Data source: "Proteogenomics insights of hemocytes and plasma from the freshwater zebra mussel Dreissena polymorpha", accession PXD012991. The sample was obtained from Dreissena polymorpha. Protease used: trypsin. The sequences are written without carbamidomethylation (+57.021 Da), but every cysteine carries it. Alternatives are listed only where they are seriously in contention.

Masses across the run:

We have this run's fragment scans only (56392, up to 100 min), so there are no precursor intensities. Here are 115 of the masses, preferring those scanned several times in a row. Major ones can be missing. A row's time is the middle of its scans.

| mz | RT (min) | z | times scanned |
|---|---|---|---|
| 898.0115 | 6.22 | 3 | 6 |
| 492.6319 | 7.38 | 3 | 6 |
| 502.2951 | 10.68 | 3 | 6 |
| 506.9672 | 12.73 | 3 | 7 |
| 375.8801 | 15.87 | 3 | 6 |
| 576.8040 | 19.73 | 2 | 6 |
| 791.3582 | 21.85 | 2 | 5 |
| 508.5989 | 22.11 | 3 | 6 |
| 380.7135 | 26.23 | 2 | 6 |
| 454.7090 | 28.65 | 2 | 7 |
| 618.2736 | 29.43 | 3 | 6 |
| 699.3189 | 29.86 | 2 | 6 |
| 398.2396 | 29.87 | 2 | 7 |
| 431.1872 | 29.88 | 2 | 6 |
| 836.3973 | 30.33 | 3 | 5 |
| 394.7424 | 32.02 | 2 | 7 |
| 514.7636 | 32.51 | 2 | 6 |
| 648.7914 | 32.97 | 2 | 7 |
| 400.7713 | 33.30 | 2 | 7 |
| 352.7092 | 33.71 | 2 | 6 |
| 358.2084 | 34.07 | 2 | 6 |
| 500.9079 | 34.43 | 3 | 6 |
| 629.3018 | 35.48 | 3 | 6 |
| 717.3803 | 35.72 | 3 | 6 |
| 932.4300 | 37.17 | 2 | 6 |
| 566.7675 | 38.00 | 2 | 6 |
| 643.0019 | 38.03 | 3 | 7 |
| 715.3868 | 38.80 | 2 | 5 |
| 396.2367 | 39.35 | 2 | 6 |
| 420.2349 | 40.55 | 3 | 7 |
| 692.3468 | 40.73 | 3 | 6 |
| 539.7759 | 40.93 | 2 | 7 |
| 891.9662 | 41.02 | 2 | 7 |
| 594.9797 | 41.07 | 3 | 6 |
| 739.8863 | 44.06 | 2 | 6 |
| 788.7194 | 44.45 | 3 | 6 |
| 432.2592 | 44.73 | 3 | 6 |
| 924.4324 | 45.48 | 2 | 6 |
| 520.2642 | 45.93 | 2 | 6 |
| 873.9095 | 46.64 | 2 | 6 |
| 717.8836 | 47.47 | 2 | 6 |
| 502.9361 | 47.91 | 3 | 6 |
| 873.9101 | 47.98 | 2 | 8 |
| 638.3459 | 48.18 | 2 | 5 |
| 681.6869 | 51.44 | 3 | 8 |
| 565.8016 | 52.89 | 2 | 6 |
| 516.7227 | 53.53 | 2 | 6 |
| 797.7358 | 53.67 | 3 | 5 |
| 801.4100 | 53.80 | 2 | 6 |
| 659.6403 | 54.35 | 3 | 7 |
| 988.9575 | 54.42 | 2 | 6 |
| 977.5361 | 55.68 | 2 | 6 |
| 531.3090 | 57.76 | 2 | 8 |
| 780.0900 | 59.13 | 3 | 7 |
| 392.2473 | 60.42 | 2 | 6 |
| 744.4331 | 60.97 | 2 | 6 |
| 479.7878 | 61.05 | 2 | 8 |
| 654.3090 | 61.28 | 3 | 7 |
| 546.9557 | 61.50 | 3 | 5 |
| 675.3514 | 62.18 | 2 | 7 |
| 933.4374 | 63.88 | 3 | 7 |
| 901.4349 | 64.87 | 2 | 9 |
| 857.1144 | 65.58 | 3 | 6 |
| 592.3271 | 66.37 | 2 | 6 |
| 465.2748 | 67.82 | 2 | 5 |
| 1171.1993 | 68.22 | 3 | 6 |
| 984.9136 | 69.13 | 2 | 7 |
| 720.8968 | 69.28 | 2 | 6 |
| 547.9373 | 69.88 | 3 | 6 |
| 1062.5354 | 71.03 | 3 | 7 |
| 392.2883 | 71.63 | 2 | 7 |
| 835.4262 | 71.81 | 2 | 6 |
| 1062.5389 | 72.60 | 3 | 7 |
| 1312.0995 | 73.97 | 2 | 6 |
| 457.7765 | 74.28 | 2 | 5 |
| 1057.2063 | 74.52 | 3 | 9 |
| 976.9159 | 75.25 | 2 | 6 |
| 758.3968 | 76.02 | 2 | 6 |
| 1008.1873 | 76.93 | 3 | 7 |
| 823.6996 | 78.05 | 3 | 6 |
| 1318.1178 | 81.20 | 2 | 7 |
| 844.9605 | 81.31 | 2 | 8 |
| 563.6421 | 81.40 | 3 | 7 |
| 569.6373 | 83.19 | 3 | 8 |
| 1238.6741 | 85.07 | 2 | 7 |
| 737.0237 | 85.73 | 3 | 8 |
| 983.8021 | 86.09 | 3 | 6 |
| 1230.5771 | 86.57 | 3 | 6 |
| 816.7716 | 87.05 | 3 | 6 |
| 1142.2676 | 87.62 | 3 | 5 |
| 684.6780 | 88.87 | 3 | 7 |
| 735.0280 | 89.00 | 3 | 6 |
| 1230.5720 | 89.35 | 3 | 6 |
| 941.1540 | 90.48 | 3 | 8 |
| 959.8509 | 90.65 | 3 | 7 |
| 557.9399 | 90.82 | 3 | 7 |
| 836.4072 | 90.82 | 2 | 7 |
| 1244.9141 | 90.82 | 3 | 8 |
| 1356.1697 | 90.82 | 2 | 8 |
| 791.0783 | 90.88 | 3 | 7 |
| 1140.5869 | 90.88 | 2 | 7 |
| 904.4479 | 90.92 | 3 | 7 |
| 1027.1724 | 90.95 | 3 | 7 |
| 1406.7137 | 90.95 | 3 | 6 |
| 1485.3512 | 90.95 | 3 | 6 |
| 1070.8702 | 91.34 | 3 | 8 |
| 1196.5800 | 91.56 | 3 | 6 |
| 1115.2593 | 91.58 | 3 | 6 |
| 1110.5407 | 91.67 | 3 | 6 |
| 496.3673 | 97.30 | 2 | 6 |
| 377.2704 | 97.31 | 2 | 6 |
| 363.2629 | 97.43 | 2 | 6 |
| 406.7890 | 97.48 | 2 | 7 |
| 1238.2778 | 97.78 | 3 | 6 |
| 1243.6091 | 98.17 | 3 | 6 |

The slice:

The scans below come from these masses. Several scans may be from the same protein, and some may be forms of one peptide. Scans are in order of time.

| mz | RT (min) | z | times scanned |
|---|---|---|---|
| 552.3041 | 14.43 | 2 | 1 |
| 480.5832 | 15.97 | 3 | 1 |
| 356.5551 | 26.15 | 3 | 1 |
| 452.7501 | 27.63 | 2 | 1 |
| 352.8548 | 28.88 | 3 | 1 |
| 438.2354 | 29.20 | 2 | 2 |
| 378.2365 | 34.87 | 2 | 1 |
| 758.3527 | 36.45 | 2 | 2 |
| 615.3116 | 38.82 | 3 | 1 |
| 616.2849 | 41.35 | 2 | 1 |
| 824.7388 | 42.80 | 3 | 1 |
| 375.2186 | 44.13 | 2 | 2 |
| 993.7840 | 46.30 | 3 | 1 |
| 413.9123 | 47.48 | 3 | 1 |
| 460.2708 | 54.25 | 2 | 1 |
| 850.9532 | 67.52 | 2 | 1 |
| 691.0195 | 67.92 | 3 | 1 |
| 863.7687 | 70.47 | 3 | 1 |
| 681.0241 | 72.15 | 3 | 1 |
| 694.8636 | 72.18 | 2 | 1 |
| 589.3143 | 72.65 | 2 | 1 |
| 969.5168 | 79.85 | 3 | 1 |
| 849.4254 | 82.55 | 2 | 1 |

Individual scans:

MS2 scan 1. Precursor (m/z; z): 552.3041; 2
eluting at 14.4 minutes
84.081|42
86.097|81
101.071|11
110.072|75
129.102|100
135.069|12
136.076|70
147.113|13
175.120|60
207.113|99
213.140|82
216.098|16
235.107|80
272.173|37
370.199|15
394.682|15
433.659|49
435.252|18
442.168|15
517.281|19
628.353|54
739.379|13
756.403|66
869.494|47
What it could be:
1) AYLQNNKPR - 0.98
Ion assignments: immonium K-NH3 84.081 | immonium L/I 86.097 | immonium Q 101.071 | immonium Y 136.076 | y_1 175.120 | a_2 207.113 | b_2 235.107 | y_2 272.173 | y_6-NH3++ 370.199 | y_7++ 435.252 | y_5 628.353 | y_6-NH3 739.379 | y_6 756.403 | y_7 869.494

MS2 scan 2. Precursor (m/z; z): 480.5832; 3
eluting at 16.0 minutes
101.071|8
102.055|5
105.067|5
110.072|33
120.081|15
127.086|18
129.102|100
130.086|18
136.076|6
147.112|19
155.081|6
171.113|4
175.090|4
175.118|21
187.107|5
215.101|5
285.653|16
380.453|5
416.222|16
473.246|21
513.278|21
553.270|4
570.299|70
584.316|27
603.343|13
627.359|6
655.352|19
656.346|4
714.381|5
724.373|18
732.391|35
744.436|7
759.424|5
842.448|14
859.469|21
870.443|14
What it could be:
1) RLNEAASQPGPSGR - 0.99
Ion assignments: immonium Q 101.071 | immonium E 102.055 | b_2-NH3++ 127.086 | internal PG 155.081 | y_1 175.118 | y_6++ 285.653 | y_4 416.222 | y_5 473.246 | b_4 513.278 | y_6-NH3 553.270 | y_6 570.299 | b_5 584.316 | a_6 627.359 | b_6 655.352 | b_7-H2O 724.373 | a_8 842.448 | b_8 870.443

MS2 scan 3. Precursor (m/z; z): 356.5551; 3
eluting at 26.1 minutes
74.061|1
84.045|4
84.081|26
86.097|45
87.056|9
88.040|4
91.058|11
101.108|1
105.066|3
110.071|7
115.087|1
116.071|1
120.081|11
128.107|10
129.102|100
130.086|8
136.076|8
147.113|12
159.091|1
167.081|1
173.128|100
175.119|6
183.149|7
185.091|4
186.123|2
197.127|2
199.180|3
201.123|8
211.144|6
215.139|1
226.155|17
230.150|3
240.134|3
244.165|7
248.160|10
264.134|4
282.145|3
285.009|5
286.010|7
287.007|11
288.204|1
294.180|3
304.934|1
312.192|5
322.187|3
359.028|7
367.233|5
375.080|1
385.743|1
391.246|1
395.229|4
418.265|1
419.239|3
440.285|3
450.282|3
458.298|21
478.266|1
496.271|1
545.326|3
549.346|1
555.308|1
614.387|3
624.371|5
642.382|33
What it could be:
1) SIPKPSPITK - 0.99
Ion assignments: y_1++ 74.061 | immonium K-NH3 84.081 | immonium L/I 86.097 | immonium K 101.108 | y_2-NH3++ 116.071 | y_1-H2O 129.102 | y_1-NH3 130.086 | y_1 147.113 | internal PS-H2O 167.081 | a_2 173.128 | internal IP-CO 183.149 | internal PS 185.091 | internal IT-H2O 197.127 | b_2 201.123 | internal IP 211.144 | internal IT 215.139 | internal PK 226.155 | y_2-H2O 230.150 | y_2 248.160 | internal PSP-H2O 264.134 | internal PSP 282.145 | internal PIT-H2O 294.180 | internal PIT 312.192 | y_7++ 385.743 | internal PSPI 395.229 | y_4-H2O 440.285 | y_4 458.298 | y_5 545.326 | y_6-H2O 624.371 | y_6 642.382

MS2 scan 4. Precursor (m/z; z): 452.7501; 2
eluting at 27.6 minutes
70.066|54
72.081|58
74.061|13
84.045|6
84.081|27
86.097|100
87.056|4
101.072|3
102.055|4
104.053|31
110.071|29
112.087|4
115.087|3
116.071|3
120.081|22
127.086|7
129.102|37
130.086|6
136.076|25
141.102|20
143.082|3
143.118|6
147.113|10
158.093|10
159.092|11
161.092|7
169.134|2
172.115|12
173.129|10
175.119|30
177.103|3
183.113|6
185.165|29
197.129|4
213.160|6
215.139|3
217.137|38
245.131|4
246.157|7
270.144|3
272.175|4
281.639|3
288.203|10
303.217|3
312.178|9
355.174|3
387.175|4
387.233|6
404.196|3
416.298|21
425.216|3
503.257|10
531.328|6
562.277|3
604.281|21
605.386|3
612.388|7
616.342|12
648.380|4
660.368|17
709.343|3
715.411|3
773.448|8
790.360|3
What it could be:
1) MLEDLRK - 0.99
Ion assignments: immonium E-H2O 84.045 | immonium K-NH3 84.081 | immonium L/I 86.097 | immonium E 102.055 | immonium M 104.053 | immonium R-NH3 112.087 | y_1-H2O 129.102 | y_1-NH3 130.086 | y_1 147.113 | a_2 217.137 | b_2 245.131 | y_2 303.217 | y_6++ 387.233 | y_3 416.298 | y_4 531.328 | y_5 660.368 | y_6 773.448

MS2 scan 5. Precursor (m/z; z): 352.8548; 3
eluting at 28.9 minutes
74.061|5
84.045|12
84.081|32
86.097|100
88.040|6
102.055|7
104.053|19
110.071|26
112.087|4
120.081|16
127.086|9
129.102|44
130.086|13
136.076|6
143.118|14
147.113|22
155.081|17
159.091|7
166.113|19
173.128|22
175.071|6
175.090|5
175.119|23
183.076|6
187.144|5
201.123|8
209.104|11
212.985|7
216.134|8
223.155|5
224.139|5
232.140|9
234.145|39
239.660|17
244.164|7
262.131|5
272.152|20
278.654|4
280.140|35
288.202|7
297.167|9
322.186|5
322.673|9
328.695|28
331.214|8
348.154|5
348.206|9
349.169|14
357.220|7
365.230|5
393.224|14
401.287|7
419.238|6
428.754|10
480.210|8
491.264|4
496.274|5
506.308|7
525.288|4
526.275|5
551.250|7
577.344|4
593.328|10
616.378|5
What it could be:
1) AAHILAMDSK - 0.99
Ion assignments: y_1++ 74.061 | immonium K-NH3 84.081 | immonium L/I 86.097 | immonium D 88.040 | immonium M 104.053 | immonium H 110.071 | y_1-H2O 129.102 | y_1-NH3 130.086 | y_1 147.113 | y_3++ 175.090 | internal AH 209.104 | y_2-H2O 216.134 | y_2 234.145 | b_3-H2O 262.131 | b_3 280.140 | internal AHI 322.186 | y_3 349.169 | a_4 365.230 | b_4 393.224 | y_4 480.210 | b_5 506.308 | y_5 551.250 | b_6 577.344

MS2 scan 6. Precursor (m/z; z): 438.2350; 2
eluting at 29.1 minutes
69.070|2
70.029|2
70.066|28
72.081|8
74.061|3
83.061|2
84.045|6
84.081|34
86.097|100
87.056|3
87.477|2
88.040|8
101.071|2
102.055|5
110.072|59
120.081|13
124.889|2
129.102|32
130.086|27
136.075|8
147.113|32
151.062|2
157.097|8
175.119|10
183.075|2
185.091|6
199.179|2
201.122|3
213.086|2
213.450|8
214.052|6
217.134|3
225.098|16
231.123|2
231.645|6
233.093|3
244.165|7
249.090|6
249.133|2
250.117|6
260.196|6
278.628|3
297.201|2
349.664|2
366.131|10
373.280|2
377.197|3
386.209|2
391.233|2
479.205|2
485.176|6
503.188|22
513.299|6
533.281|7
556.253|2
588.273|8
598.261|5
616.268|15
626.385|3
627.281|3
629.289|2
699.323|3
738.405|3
What it could be:
1) HSYDLIK - 0.95
Ion assignments: immonium K-NH3 84.081 | immonium L/I 86.097 | immonium D 88.040 | immonium H 110.072 | y_1-H2O 129.102 | y_1-NH3 130.086 | immonium Y 136.075 | y_1 147.113 | b_2 225.098 | y_2 260.196 | internal SYD 366.131 | y_3 373.280 | b_4-H2O 485.176 | b_4 503.188 | a_5 588.273 | b_5-H2O 598.261 | b_5 616.268 | y_6 738.405

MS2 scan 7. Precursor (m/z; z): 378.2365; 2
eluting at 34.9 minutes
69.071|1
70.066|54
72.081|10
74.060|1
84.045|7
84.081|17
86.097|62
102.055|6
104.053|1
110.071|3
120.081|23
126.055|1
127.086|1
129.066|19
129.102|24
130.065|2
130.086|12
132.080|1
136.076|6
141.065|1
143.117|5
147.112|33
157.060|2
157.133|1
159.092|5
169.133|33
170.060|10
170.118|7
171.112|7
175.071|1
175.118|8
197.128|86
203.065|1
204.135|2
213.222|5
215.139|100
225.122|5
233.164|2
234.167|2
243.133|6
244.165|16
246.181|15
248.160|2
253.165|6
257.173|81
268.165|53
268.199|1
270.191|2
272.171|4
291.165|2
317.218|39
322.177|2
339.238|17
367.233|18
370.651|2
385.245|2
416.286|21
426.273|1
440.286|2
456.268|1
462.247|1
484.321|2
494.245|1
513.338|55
What it could be:
1) EIPVAVK - 0.85
2) anything else - 0.15
Ion assignments: immonium P 70.066 | immonium V 72.081 | immonium E-H2O 84.045 | immonium K-NH3 84.081 | immonium L/I 86.097 | a_1 102.055 | y_1-H2O 129.102 | y_1-NH3 130.086 | internal VA-CO 143.117 | y_1 147.112 | internal PV-CO 169.133 | internal VA 171.112 | internal PV 197.128 | a_2 215.139 | b_2-H2O 225.122 | b_2 243.133 | y_2 246.181 | y_5++ 257.173 | internal PVA 268.165 | y_3 317.218 | b_3-H2O 322.177 | internal PVAV 367.233 | y_4 416.286 | y_5 513.338

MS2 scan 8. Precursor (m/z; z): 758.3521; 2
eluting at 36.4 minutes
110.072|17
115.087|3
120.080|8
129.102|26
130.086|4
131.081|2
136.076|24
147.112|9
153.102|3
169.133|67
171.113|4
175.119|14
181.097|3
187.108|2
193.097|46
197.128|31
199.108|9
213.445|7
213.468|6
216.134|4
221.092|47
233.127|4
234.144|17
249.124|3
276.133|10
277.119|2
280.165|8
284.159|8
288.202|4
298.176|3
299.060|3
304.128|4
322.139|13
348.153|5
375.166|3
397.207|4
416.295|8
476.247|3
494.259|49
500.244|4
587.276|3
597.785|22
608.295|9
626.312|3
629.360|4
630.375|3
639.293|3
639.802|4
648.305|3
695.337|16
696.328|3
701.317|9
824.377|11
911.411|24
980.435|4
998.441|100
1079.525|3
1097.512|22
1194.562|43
What it could be:
1) GYTPVSSESNPYSK - 0.99
Ion assignments: y_1-H2O 129.102 | y_1-NH3 130.086 | immonium Y 136.076 | y_1 147.112 | internal PV-CO 169.133 | internal TP-CO 171.113 | internal TP-H2O 181.097 | internal VS 187.108 | a_2 193.097 | internal PV 197.128 | internal TP 199.108 | y_2-H2O 216.134 | b_2 221.092 | y_2 234.144 | internal TPV-H2O 280.165 | internal PVS 284.159 | internal TPV 298.176 | b_3-H2O 304.128 | b_3 322.139 | internal PYS 348.153 | internal NPY 375.166 | y_3 397.207 | y_4-H2O 476.247 | y_4 494.259 | b_5-H2O 500.244 | b_6-H2O 587.276 | y_11++ 597.785 | y_12++ 648.305 | y_6 695.337 | y_7 824.377 | y_8 911.411 | y_9-H2O 980.435 | y_9 998.441 | y_10 1097.512 | y_11 1194.562

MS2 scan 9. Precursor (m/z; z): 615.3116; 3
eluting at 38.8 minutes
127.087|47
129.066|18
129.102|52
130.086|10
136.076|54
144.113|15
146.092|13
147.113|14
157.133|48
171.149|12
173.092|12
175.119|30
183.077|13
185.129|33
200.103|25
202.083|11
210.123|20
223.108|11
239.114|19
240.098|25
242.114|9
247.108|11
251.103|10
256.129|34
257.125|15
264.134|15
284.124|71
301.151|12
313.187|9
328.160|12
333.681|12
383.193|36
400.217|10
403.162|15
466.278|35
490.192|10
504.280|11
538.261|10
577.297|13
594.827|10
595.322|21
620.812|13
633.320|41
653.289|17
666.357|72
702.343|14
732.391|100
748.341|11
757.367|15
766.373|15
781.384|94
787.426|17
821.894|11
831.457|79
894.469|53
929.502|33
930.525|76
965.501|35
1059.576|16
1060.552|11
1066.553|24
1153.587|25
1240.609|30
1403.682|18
What it could be:
1) LAQQYSSTALDAEYRK - 0.99
Ion assignments: y_1-H2O 129.102 | y_1-NH3 130.086 | immonium Y 136.076 | y_1 147.113 | a_2 157.133 | b_2 185.129 | b_3 313.187 | internal AQQ 328.160 | y_5++ 333.681 | y_3 466.278 | y_10++ 577.297 | y_4 595.322 | y_11++ 620.812 | y_5 666.357 | y_12++ 702.343 | y_13-H2O++ 757.367 | y_13++ 766.373 | y_6 781.384 | y_14-NH3++ 821.894 | y_7 894.469 | y_8 965.501 | y_9 1066.553 | y_10 1153.587 | y_11 1240.609 | y_12 1403.682

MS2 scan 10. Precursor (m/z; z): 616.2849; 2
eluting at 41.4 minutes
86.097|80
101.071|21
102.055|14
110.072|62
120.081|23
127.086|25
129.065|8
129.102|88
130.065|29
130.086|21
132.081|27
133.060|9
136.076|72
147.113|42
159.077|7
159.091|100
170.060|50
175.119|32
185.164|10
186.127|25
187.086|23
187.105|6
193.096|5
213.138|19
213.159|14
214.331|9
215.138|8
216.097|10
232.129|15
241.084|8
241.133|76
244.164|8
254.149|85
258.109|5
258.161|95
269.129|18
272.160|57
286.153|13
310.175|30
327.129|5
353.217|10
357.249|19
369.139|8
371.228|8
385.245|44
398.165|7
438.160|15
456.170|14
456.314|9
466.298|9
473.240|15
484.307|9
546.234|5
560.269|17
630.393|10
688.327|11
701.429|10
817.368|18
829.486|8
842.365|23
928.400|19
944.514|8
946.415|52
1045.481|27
What it could be:
1) WVEEQSYYK - 0.99
Ion assignments: immonium Q 101.071 | immonium E 102.055 | y_1-H2O 129.102 | y_1-NH3 130.086 | immonium Y 136.076 | y_1 147.113 | immonium W 159.091 | a_2 258.161 | b_2 286.153 | y_2 310.175 | y_3 473.240 | y_4 560.269 | y_5 688.327 | y_6 817.368 | y_7-H2O 928.400 | y_7 946.415 | y_8 1045.481

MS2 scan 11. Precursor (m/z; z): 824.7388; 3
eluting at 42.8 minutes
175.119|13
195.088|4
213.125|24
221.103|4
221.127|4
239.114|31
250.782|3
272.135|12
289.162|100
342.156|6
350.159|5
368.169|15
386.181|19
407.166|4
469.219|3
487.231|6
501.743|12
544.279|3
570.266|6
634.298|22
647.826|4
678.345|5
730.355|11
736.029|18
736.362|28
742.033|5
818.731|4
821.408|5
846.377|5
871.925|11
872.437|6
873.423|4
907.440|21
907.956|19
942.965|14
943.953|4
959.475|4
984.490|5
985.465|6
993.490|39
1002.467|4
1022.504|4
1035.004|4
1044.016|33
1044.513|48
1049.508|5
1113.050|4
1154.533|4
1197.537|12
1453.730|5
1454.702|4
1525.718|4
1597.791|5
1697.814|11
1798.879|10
What it could be:
1) FTHTTAATTAAALPDRPDMVDNR - 0.99
Ion assignments: y_1 175.119 | internal TH-H2O 221.103 | a_2 221.127 | internal TH 239.114 | y_2-NH3 272.135 | y_2 289.162 | b_3-H2O 368.169 | b_3 386.181 | b_4-H2O 469.219 | b_4 487.231 | y_8++ 501.743 | b_5-H2O 570.266 | y_5 634.298 | b_14++ 678.345 | b_7 730.355 | y_21+++ 742.033 | parent-H2O+++ 818.731 | y_15++ 821.408 | y_7 846.377 | y_16++ 871.925 | y_17++ 907.440 | y_18++ 942.965 | y_19-H2O++ 984.490 | b_19++ 985.465 | y_19++ 993.490 | y_8 1002.467 | b_20++ 1035.004 | y_20++ 1044.016 | y_20++ isotope 1044.513 | y_22-NH3++ 1154.533 | y_10-NH3 1197.537

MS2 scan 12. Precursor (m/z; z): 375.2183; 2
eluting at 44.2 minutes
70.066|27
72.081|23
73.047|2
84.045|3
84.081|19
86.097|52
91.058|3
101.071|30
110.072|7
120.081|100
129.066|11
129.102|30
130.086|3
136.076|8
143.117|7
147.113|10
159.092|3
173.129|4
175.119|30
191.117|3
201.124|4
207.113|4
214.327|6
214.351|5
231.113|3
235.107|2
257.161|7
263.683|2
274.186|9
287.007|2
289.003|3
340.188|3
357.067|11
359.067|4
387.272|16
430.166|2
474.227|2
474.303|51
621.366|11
What it could be:
1) AGFLSVR - 0.25
2) AGFISVR - 0.25
3) anything else - 0.50
Ion assignments (first sequence): immonium V 72.081 | immonium L/I 86.097 | a_2 101.071 | immonium F 120.081 | b_2 129.066 | internal LS-CO 173.129 | y_1 175.119 | internal LS 201.124 | y_2-NH3 257.161 | y_2 274.186 | y_4 474.303 | y_5 621.366

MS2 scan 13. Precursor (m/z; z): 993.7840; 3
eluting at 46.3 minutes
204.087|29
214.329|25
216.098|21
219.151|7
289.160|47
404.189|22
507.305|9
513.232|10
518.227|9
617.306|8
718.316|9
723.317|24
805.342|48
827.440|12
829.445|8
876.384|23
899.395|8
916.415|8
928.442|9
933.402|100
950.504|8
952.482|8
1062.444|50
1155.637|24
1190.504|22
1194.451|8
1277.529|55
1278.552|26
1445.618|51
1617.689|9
What it could be:
1) GASLSAAANQQGASFGNPASQEGASNAEDNR via the M+2 peak - 0.85
2) anything else - 0.15
Ion assignments: b_3 216.098 | y_2 289.160 | y_3 404.189 | internal PASQE 513.232 | y_6 718.316 | y_14++ 723.317 | y_7 805.342 | y_8 876.384 | y_9 933.402 | y_10 1062.444 | y_11 1190.504 | y_12 1277.529 | y_14 1445.618

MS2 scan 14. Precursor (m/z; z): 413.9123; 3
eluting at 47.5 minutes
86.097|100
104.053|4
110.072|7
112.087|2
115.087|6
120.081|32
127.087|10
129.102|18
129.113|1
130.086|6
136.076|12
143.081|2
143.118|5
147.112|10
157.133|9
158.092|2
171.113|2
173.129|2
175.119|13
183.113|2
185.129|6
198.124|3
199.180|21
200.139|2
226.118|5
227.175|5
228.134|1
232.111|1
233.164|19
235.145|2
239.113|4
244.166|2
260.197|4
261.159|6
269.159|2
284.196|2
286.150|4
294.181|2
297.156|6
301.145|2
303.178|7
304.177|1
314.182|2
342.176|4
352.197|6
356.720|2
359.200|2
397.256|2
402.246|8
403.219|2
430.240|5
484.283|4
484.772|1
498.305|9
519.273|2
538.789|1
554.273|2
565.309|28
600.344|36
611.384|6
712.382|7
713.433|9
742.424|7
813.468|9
What it could be:
1) IAAK(+43.01)AMLTHIK - 0.55
2) (+43.01)-IAAKAMLTHIK - 0.15
3) anything else - 0.30
Ion assignments (first sequence): immonium L/I 86.097 | immonium M 104.053 | immonium H 110.072 | y_1-H2O 129.102 | y_1-NH3 130.086 | y_1 147.112 | a_2 157.133 | b_2 185.129 | y_2 260.197 | internal AAK(+43.01) 314.182 | internal LTH 352.197 | y_3 397.256 | b_5 498.305 | y_5 611.384 | b_7 742.424 | y_7 813.468

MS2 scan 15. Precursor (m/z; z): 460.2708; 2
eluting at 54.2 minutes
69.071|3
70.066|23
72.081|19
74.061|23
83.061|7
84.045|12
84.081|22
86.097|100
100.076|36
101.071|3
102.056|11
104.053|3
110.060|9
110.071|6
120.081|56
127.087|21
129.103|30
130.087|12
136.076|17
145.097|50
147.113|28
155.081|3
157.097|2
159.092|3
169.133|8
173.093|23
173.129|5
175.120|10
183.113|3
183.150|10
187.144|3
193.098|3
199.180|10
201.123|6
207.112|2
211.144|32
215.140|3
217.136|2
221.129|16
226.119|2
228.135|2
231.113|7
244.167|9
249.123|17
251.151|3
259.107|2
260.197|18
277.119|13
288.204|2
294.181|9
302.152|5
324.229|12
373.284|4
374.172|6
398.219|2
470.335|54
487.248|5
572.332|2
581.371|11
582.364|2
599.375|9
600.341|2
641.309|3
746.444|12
What it could be:
1) ATFEPLIK via the M+1 peak - 0.99
Ion assignments: immonium P 70.066 | immonium T 74.061 | immonium E-H2O 84.045 | immonium K-NH3 84.081 | immonium L/I 86.097 | immonium E 102.056 | immonium F 120.081 | y_1-H2O 129.103 | y_1-NH3 130.087 | a_2 145.097 | y_1 147.113 | b_2-H2O 155.081 | b_2 173.093 | internal PL-CO 183.150 | internal PL 211.144 | internal TF-CO 221.129 | internal TF-H2O 231.113 | internal TF 249.123 | internal FE-H2O 259.107 | y_2 260.197 | internal FE 277.119 | b_3-H2O 302.152 | internal PLI 324.229 | y_3 373.284 | internal FEP 374.172 | y_4 470.335 | y_5-H2O 581.371 | y_5 599.375 | y_6 746.444

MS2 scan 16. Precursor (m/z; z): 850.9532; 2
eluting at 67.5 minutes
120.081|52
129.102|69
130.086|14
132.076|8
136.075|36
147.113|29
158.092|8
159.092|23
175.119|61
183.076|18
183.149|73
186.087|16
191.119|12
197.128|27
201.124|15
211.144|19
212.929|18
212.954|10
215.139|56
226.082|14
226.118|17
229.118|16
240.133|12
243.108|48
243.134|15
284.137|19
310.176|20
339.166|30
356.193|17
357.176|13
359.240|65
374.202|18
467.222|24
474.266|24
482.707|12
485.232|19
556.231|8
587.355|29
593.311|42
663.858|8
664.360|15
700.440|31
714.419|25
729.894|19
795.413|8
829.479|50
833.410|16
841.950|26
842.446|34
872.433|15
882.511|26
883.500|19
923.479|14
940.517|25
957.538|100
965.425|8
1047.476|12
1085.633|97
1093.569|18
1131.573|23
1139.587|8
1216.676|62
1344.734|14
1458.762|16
What it could be:
1) EINQMKQEILDAIR - 0.99
Ion assignments: y_1-NH3 158.092 | y_1 175.119 | internal LD-CO 201.124 | a_2 215.139 | internal LD 229.118 | internal NQ 243.108 | b_2 243.134 | b_3-H2O 339.166 | internal INQ 356.193 | b_3 357.176 | y_3 359.240 | b_4-H2O 467.222 | y_4 474.266 | b_4 485.232 | y_5 587.355 | y_11-H2O++ 663.858 | y_11-NH3++ 664.360 | y_6 700.440 | y_12++ 729.894 | y_7 829.479 | parent-H2O++ 841.950 | parent-NH3++ 842.446 | b_7 872.433 | y_8-NH3 940.517 | y_8 957.538 | y_9 1085.633 | y_10 1216.676 | y_11 1344.734 | y_12 1458.762

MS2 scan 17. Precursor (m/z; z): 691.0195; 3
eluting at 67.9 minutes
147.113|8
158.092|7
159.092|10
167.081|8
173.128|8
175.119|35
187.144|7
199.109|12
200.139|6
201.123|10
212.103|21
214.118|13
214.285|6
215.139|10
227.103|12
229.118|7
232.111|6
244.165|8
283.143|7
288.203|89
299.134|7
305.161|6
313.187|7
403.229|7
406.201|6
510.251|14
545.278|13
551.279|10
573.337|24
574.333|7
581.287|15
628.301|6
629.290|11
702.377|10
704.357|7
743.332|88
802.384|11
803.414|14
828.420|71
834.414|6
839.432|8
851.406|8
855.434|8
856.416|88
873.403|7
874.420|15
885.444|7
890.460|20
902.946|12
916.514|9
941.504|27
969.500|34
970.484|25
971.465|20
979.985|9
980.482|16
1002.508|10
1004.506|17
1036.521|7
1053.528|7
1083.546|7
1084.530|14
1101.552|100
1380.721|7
What it could be:
1) DLRDENIIPNSTEGIDLR via the M+1 peak - 0.99
Ion assignments: y_1-NH3 158.092 | y_1 175.119 | a_2 201.123 | internal PN 212.103 | b_2 229.118 | y_2 288.203 | internal PNS 299.134 | y_3 403.229 | y_10++ 551.279 | y_5 573.337 | b_5 629.290 | y_6 702.377 | b_6 743.332 | a_7 828.420 | b_15++ 834.414 | b_7 856.416 | y_8 890.460 | a_8 941.504 | b_8 969.500 | y_9 1004.506 | y_10-H2O 1083.546 | y_10-NH3 1084.530 | y_10 1101.552

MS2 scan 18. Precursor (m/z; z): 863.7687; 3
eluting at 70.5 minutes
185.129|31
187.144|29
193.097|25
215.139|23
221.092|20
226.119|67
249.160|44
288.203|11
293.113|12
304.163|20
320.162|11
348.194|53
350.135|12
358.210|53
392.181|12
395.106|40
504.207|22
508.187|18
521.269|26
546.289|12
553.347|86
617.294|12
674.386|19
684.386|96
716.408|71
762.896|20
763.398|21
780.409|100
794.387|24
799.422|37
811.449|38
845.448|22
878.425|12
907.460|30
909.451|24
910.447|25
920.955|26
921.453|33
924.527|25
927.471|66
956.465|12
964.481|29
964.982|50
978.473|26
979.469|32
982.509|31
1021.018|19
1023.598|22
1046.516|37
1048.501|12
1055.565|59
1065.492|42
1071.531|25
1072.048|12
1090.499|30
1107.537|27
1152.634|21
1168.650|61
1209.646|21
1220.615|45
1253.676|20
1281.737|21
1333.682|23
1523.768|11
What it could be:
1) GITPQYDLIANEGAVHEPTFIM(+15.99)R via the M+1 peak - 0.90
Ion assignments: y_6-CH4SO 716.408 | y_6 780.409 | y_14++ 794.387 | y_7-CH4SO 845.448 | y_16++ 907.460 | y_7 909.451 | y_17-NH3++ 956.465 | y_17++ 964.982 | y_8-CH4SO 982.509 | y_8 1046.516 | y_11-CH4SO 1209.646 | y_14-CH4SO 1523.768

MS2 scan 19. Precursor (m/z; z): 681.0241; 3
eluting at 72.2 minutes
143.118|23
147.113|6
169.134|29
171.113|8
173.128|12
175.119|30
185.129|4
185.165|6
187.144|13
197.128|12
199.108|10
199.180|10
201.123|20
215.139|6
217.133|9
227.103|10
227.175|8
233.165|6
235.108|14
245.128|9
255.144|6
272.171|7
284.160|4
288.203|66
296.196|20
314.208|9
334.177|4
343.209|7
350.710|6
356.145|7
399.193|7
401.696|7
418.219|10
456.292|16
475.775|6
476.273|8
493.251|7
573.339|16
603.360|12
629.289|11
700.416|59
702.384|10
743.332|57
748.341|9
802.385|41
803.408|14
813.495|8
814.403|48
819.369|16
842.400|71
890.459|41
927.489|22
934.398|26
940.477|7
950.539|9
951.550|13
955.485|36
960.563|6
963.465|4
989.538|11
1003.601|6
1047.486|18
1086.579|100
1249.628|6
What it could be:
1) DLRDENVIPVSTEGIDLR - 0.99
Ion assignments: internal GI-CO 143.118 | internal PV-CO 169.134 | internal GI 171.113 | y_1 175.119 | internal PV 197.128 | a_2 201.123 | internal PVS 284.160 | y_2 288.203 | y_5 573.339 | b_5 629.289 | y_6 702.384 | b_6 743.332 | a_7 814.403 | b_7 842.400 | y_8 890.459 | a_8 927.489 | b_8 955.485 | y_10 1086.579

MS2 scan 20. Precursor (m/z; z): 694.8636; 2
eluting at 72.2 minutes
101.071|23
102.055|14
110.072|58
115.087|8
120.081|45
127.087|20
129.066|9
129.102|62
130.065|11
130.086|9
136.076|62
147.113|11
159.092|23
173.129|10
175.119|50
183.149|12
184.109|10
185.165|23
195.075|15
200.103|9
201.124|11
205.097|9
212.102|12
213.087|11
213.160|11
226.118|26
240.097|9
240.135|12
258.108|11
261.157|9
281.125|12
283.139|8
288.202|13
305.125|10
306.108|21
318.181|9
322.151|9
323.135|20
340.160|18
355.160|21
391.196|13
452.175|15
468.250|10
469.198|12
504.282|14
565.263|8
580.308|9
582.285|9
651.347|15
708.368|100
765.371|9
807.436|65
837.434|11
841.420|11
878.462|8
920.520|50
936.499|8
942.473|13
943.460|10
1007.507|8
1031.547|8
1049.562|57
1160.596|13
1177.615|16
What it could be:
1) NPQELVGFLSER - 0.99
Ion assignments: immonium Q 101.071 | immonium E 102.055 | immonium F 120.081 | internal LS-CO 173.129 | y_1 175.119 | a_2 184.109 | internal LV-CO 185.165 | b_2-NH3 195.075 | internal LS 201.124 | internal GF 205.097 | b_2 212.102 | internal LV 213.160 | internal PQ 226.118 | internal QE-H2O 240.097 | internal QE 258.108 | internal GFL 318.181 | b_3-H2O 322.151 | b_3-NH3 323.135 | b_3 340.160 | internal PQE 355.160 | y_3 391.196 | b_4-NH3 452.175 | b_4 469.198 | y_4 504.282 | b_5-NH3 565.263 | y_10-H2O++ 580.308 | b_5 582.285 | y_5 651.347 | y_6 708.368 | y_7 807.436 | y_8 920.520 | y_9-H2O 1031.547 | y_9 1049.562 | y_10-NH3 1160.596 | y_10 1177.615

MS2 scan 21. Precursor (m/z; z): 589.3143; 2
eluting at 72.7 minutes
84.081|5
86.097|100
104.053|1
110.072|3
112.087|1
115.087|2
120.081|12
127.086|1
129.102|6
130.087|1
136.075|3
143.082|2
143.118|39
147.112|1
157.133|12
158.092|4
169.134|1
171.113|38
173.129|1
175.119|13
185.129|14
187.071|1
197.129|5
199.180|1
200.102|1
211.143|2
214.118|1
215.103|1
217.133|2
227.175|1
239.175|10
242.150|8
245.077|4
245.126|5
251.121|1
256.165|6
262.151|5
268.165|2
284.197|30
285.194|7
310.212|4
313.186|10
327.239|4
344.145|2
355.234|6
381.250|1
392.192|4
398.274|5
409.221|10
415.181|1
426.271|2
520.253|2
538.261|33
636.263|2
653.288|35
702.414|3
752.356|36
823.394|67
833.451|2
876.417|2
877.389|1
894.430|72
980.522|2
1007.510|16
What it could be:
1) GLLAAVDEFSR - 0.99
Ion assignments: immonium L/I 86.097 | immonium R-NH3 112.087 | internal AA-CO 115.087 | immonium F 120.081 | internal AA 143.082 | a_2 143.118 | internal LA-CO 157.133 | y_1-NH3 158.092 | b_2 171.113 | y_1 175.119 | internal LA 185.129 | internal LL-CO 199.180 | internal VD 215.103 | internal LL 227.175 | internal AAV 242.150 | internal DE 245.077 | y_2-NH3 245.126 | internal LAA 256.165 | y_2 262.151 | b_3 284.197 | a_4 327.239 | internal VDE 344.145 | b_4 355.234 | y_3-NH3 392.192 | a_5 398.274 | y_3 409.221 | internal AVDE 415.181 | b_5 426.271 | y_4-H2O 520.253 | y_4 538.261 | y_5-NH3 636.263 | y_5 653.288 | y_6 752.356 | y_7 823.394 | y_8-H2O 876.417 | y_8 894.430 | y_9 1007.510

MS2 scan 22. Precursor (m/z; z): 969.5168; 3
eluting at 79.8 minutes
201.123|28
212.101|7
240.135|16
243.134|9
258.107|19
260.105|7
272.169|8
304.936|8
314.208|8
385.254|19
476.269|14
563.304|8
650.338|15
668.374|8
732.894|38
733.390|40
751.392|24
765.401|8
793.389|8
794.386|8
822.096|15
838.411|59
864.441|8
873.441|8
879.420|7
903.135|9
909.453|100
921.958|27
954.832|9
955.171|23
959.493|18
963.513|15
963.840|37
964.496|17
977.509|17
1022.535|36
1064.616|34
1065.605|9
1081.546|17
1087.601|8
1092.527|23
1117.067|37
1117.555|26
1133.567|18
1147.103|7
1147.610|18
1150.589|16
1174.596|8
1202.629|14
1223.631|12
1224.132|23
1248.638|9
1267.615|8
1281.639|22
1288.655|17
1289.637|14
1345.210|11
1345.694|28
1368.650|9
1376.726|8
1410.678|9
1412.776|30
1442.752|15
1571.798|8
What it could be:
1) SILETIANESVREERDYLLLTGQTR - 0.90
Ion assignments: b_2 201.123 | b_3 314.208 | y_11++ 668.374 | y_12++ 732.894 | y_12++ isotope 733.390 | b_15++ 864.441 | b_16++ 921.958 | parent-H2O+++ 963.513 | parent-NH3+++ 963.840 | y_9 1064.616 | y_18-NH3++ 1081.546 | y_19-NH3++ 1117.067 | b_21++ 1223.631 | y_21-NH3++ 1224.132 | y_22-NH3++ 1288.655 | y_23-NH3++ 1345.210 | b_13 1442.752 | b_14 1571.798
Probable second peptide in the scan: EKLCYVALDFEQEMQIASTSSSLEK/3 at m/z 969.47, with y_4 476.269 | y_5 563.304 | y_6 650.338 | b_6 793.389 | y_8 838.411 | y_9 909.453 | b_8 977.509 | y_10 1022.535 | y_11 1150.589 | y_12 1281.639 | b_11 1368.650 | y_13 1410.678

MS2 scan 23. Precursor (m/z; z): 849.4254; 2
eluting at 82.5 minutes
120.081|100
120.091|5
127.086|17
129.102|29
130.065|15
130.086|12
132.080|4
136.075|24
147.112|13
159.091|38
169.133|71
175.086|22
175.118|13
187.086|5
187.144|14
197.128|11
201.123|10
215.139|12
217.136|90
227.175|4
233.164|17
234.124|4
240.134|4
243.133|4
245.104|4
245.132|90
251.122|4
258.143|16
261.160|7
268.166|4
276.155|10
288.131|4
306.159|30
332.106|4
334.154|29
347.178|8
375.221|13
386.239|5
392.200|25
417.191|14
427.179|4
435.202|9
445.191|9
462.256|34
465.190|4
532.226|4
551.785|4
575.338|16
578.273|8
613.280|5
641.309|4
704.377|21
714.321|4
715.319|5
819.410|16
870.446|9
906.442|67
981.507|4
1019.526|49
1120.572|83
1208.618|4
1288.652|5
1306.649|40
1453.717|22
What it could be:
1) LMFWTISDELSVEK - 0.99
Ion assignments: immonium F 120.081 | y_1-H2O 129.102 | y_1-NH3 130.086 | y_1 147.112 | immonium W 159.091 | internal TI-CO 187.144 | internal TI-H2O 197.128 | internal IS 201.123 | internal TI 215.139 | a_2 217.136 | internal EL 243.133 | b_2 245.132 | y_2-H2O 258.143 | y_2 276.155 | internal FW-CO 306.159 | internal SDE 332.106 | internal FW 334.154 | y_3 375.221 | b_3 392.200 | internal FWT-H2O 417.191 | internal FWT 435.202 | internal ISDE 445.191 | y_4 462.256 | y_10-H2O++ 551.785 | y_5 575.338 | b_4 578.273 | y_6 704.377 | y_7 819.410 | y_8 906.442 | y_9 1019.526 | y_10 1120.572 | y_11-H2O 1288.652 | y_11 1306.649 | y_12 1453.717

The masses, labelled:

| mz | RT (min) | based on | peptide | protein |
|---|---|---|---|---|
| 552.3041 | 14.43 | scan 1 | AYLQNNKPR | non-specific protein-tyrosine kinase (A0A9D4H8F9) |
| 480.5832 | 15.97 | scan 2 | RLNEAASQPGPSGR | K Homology domain-containing protein (A0A9D4E5M6) |
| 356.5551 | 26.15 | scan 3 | SIPKPSPITK | non-specific protein-tyrosine kinase (A0A9D4H8F9) |
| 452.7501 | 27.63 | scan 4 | MLEDLRK | K Homology domain-containing protein (A0A9D4E5M6) |
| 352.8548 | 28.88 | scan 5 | AAHILAMDSK | non-specific protein-tyrosine kinase (A0A9D4H8F9) |
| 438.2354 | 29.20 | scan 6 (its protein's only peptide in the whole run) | HSYDLIK | Uncharacterized protein (A0A9D4NH77) (rests on one peptide) |
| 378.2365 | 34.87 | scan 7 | EIPVAVK | non-specific protein-tyrosine kinase (A0A9D4H8F9) |
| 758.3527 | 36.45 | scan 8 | GYTPVSSESNPYSK | non-specific protein-tyrosine kinase (A0A9D4H8F9) |
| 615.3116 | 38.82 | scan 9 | LAQQYSSTALDAEYRK | non-specific protein-tyrosine kinase (A0A9D4H8F9) |
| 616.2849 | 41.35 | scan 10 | WVEEQSYYK | non-specific protein-tyrosine kinase (A0A9D4H8F9) |
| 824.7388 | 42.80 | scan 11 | FTHTTAATTAAALPDRPDMVDNR | K Homology domain-containing protein (A0A9D4E5M6) |
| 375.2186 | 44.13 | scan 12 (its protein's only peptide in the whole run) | AGFLSVR (only a guess) | TIR domain-containing protein (A0A9D4QR79), if the peptide is right (rests on one peptide) |
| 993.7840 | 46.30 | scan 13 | GASLSAAANQQGASFGNPASQEGASNAEDNR via the M+2 peak | K Homology domain-containing protein (A0A9D4E5M6) |
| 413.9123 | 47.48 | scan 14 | IAAK(+43.01)AMLTHIK (uncertain) | DRBM domain-containing protein (A0A9D4CCQ2), if the peptide is right |
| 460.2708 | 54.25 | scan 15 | ATFEPLIK via the M+1 peak | K Homology domain-containing protein (A0A9D4E5M6) |
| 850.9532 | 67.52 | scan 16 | EINQMKQEILDAIR | VASP tetramerisation domain-containing protein (A0A9D4KW75) |
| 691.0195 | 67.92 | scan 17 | DLRDENIIPNSTEGIDLR via the M+1 peak | non-specific serine/threonine protein kinase (A0A9D4LWA3) |
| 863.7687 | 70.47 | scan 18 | GITPQYDLIANEGAVHEPTFIM(+15.99)R via the M+1 peak | DRBM domain-containing protein (A0A9D4CCQ2) |
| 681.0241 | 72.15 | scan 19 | DLRDENVIPVSTEGIDLR | a variant or close relative of non-specific serine/threonine protein kinase (A0A9D4LWA3) |
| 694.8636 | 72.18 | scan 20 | NPQELVGFLSER | Uncharacterized protein (A0A9D4CSU8) |
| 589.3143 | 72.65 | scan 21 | GLLAAVDEFSR | non-specific protein-tyrosine kinase (A0A9D4H8F9) |
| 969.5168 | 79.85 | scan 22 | SILETIANESVREERDYLLLTGQTR | non-specific serine/threonine protein kinase (A0A9D4LWA3) |
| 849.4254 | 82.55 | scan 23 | LMFWTISDELSVEK | Uncharacterized protein (A0A9D4CSU8) |

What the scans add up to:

- Scans 1, 3, 5, 7, 8, 9, 10 and 21: 8 peptides of non-specific protein-tyrosine kinase (DPMN_104811, A0A9D4H8F9). These scans cover residues 411-417, 473-481, 534-542, 768-781, 950-959, 1008-1018, 1048-1063 and 1068-1077 of its 1096 residues.
- Scans 2, 4, 11, 13 and 15: 5 peptides of K Homology domain-containing protein (DPMN_174096, A0A9D4E5M6). These scans cover residues 95-101, 301-331, 491-504, 530-552 and 643-650 of its 694 residues.
- Scans 17, 19 and 22: 3 peptides of non-specific serine/threonine protein kinase (DPMN_027038, A0A9D4LWA3) or of its close relatives.
- Scans 20 and 23: 2 peptides of Uncharacterized protein (DPMN_056120, A0A9D4CSU8). These scans cover residues 118-131 and 178-189 of its 290 residues.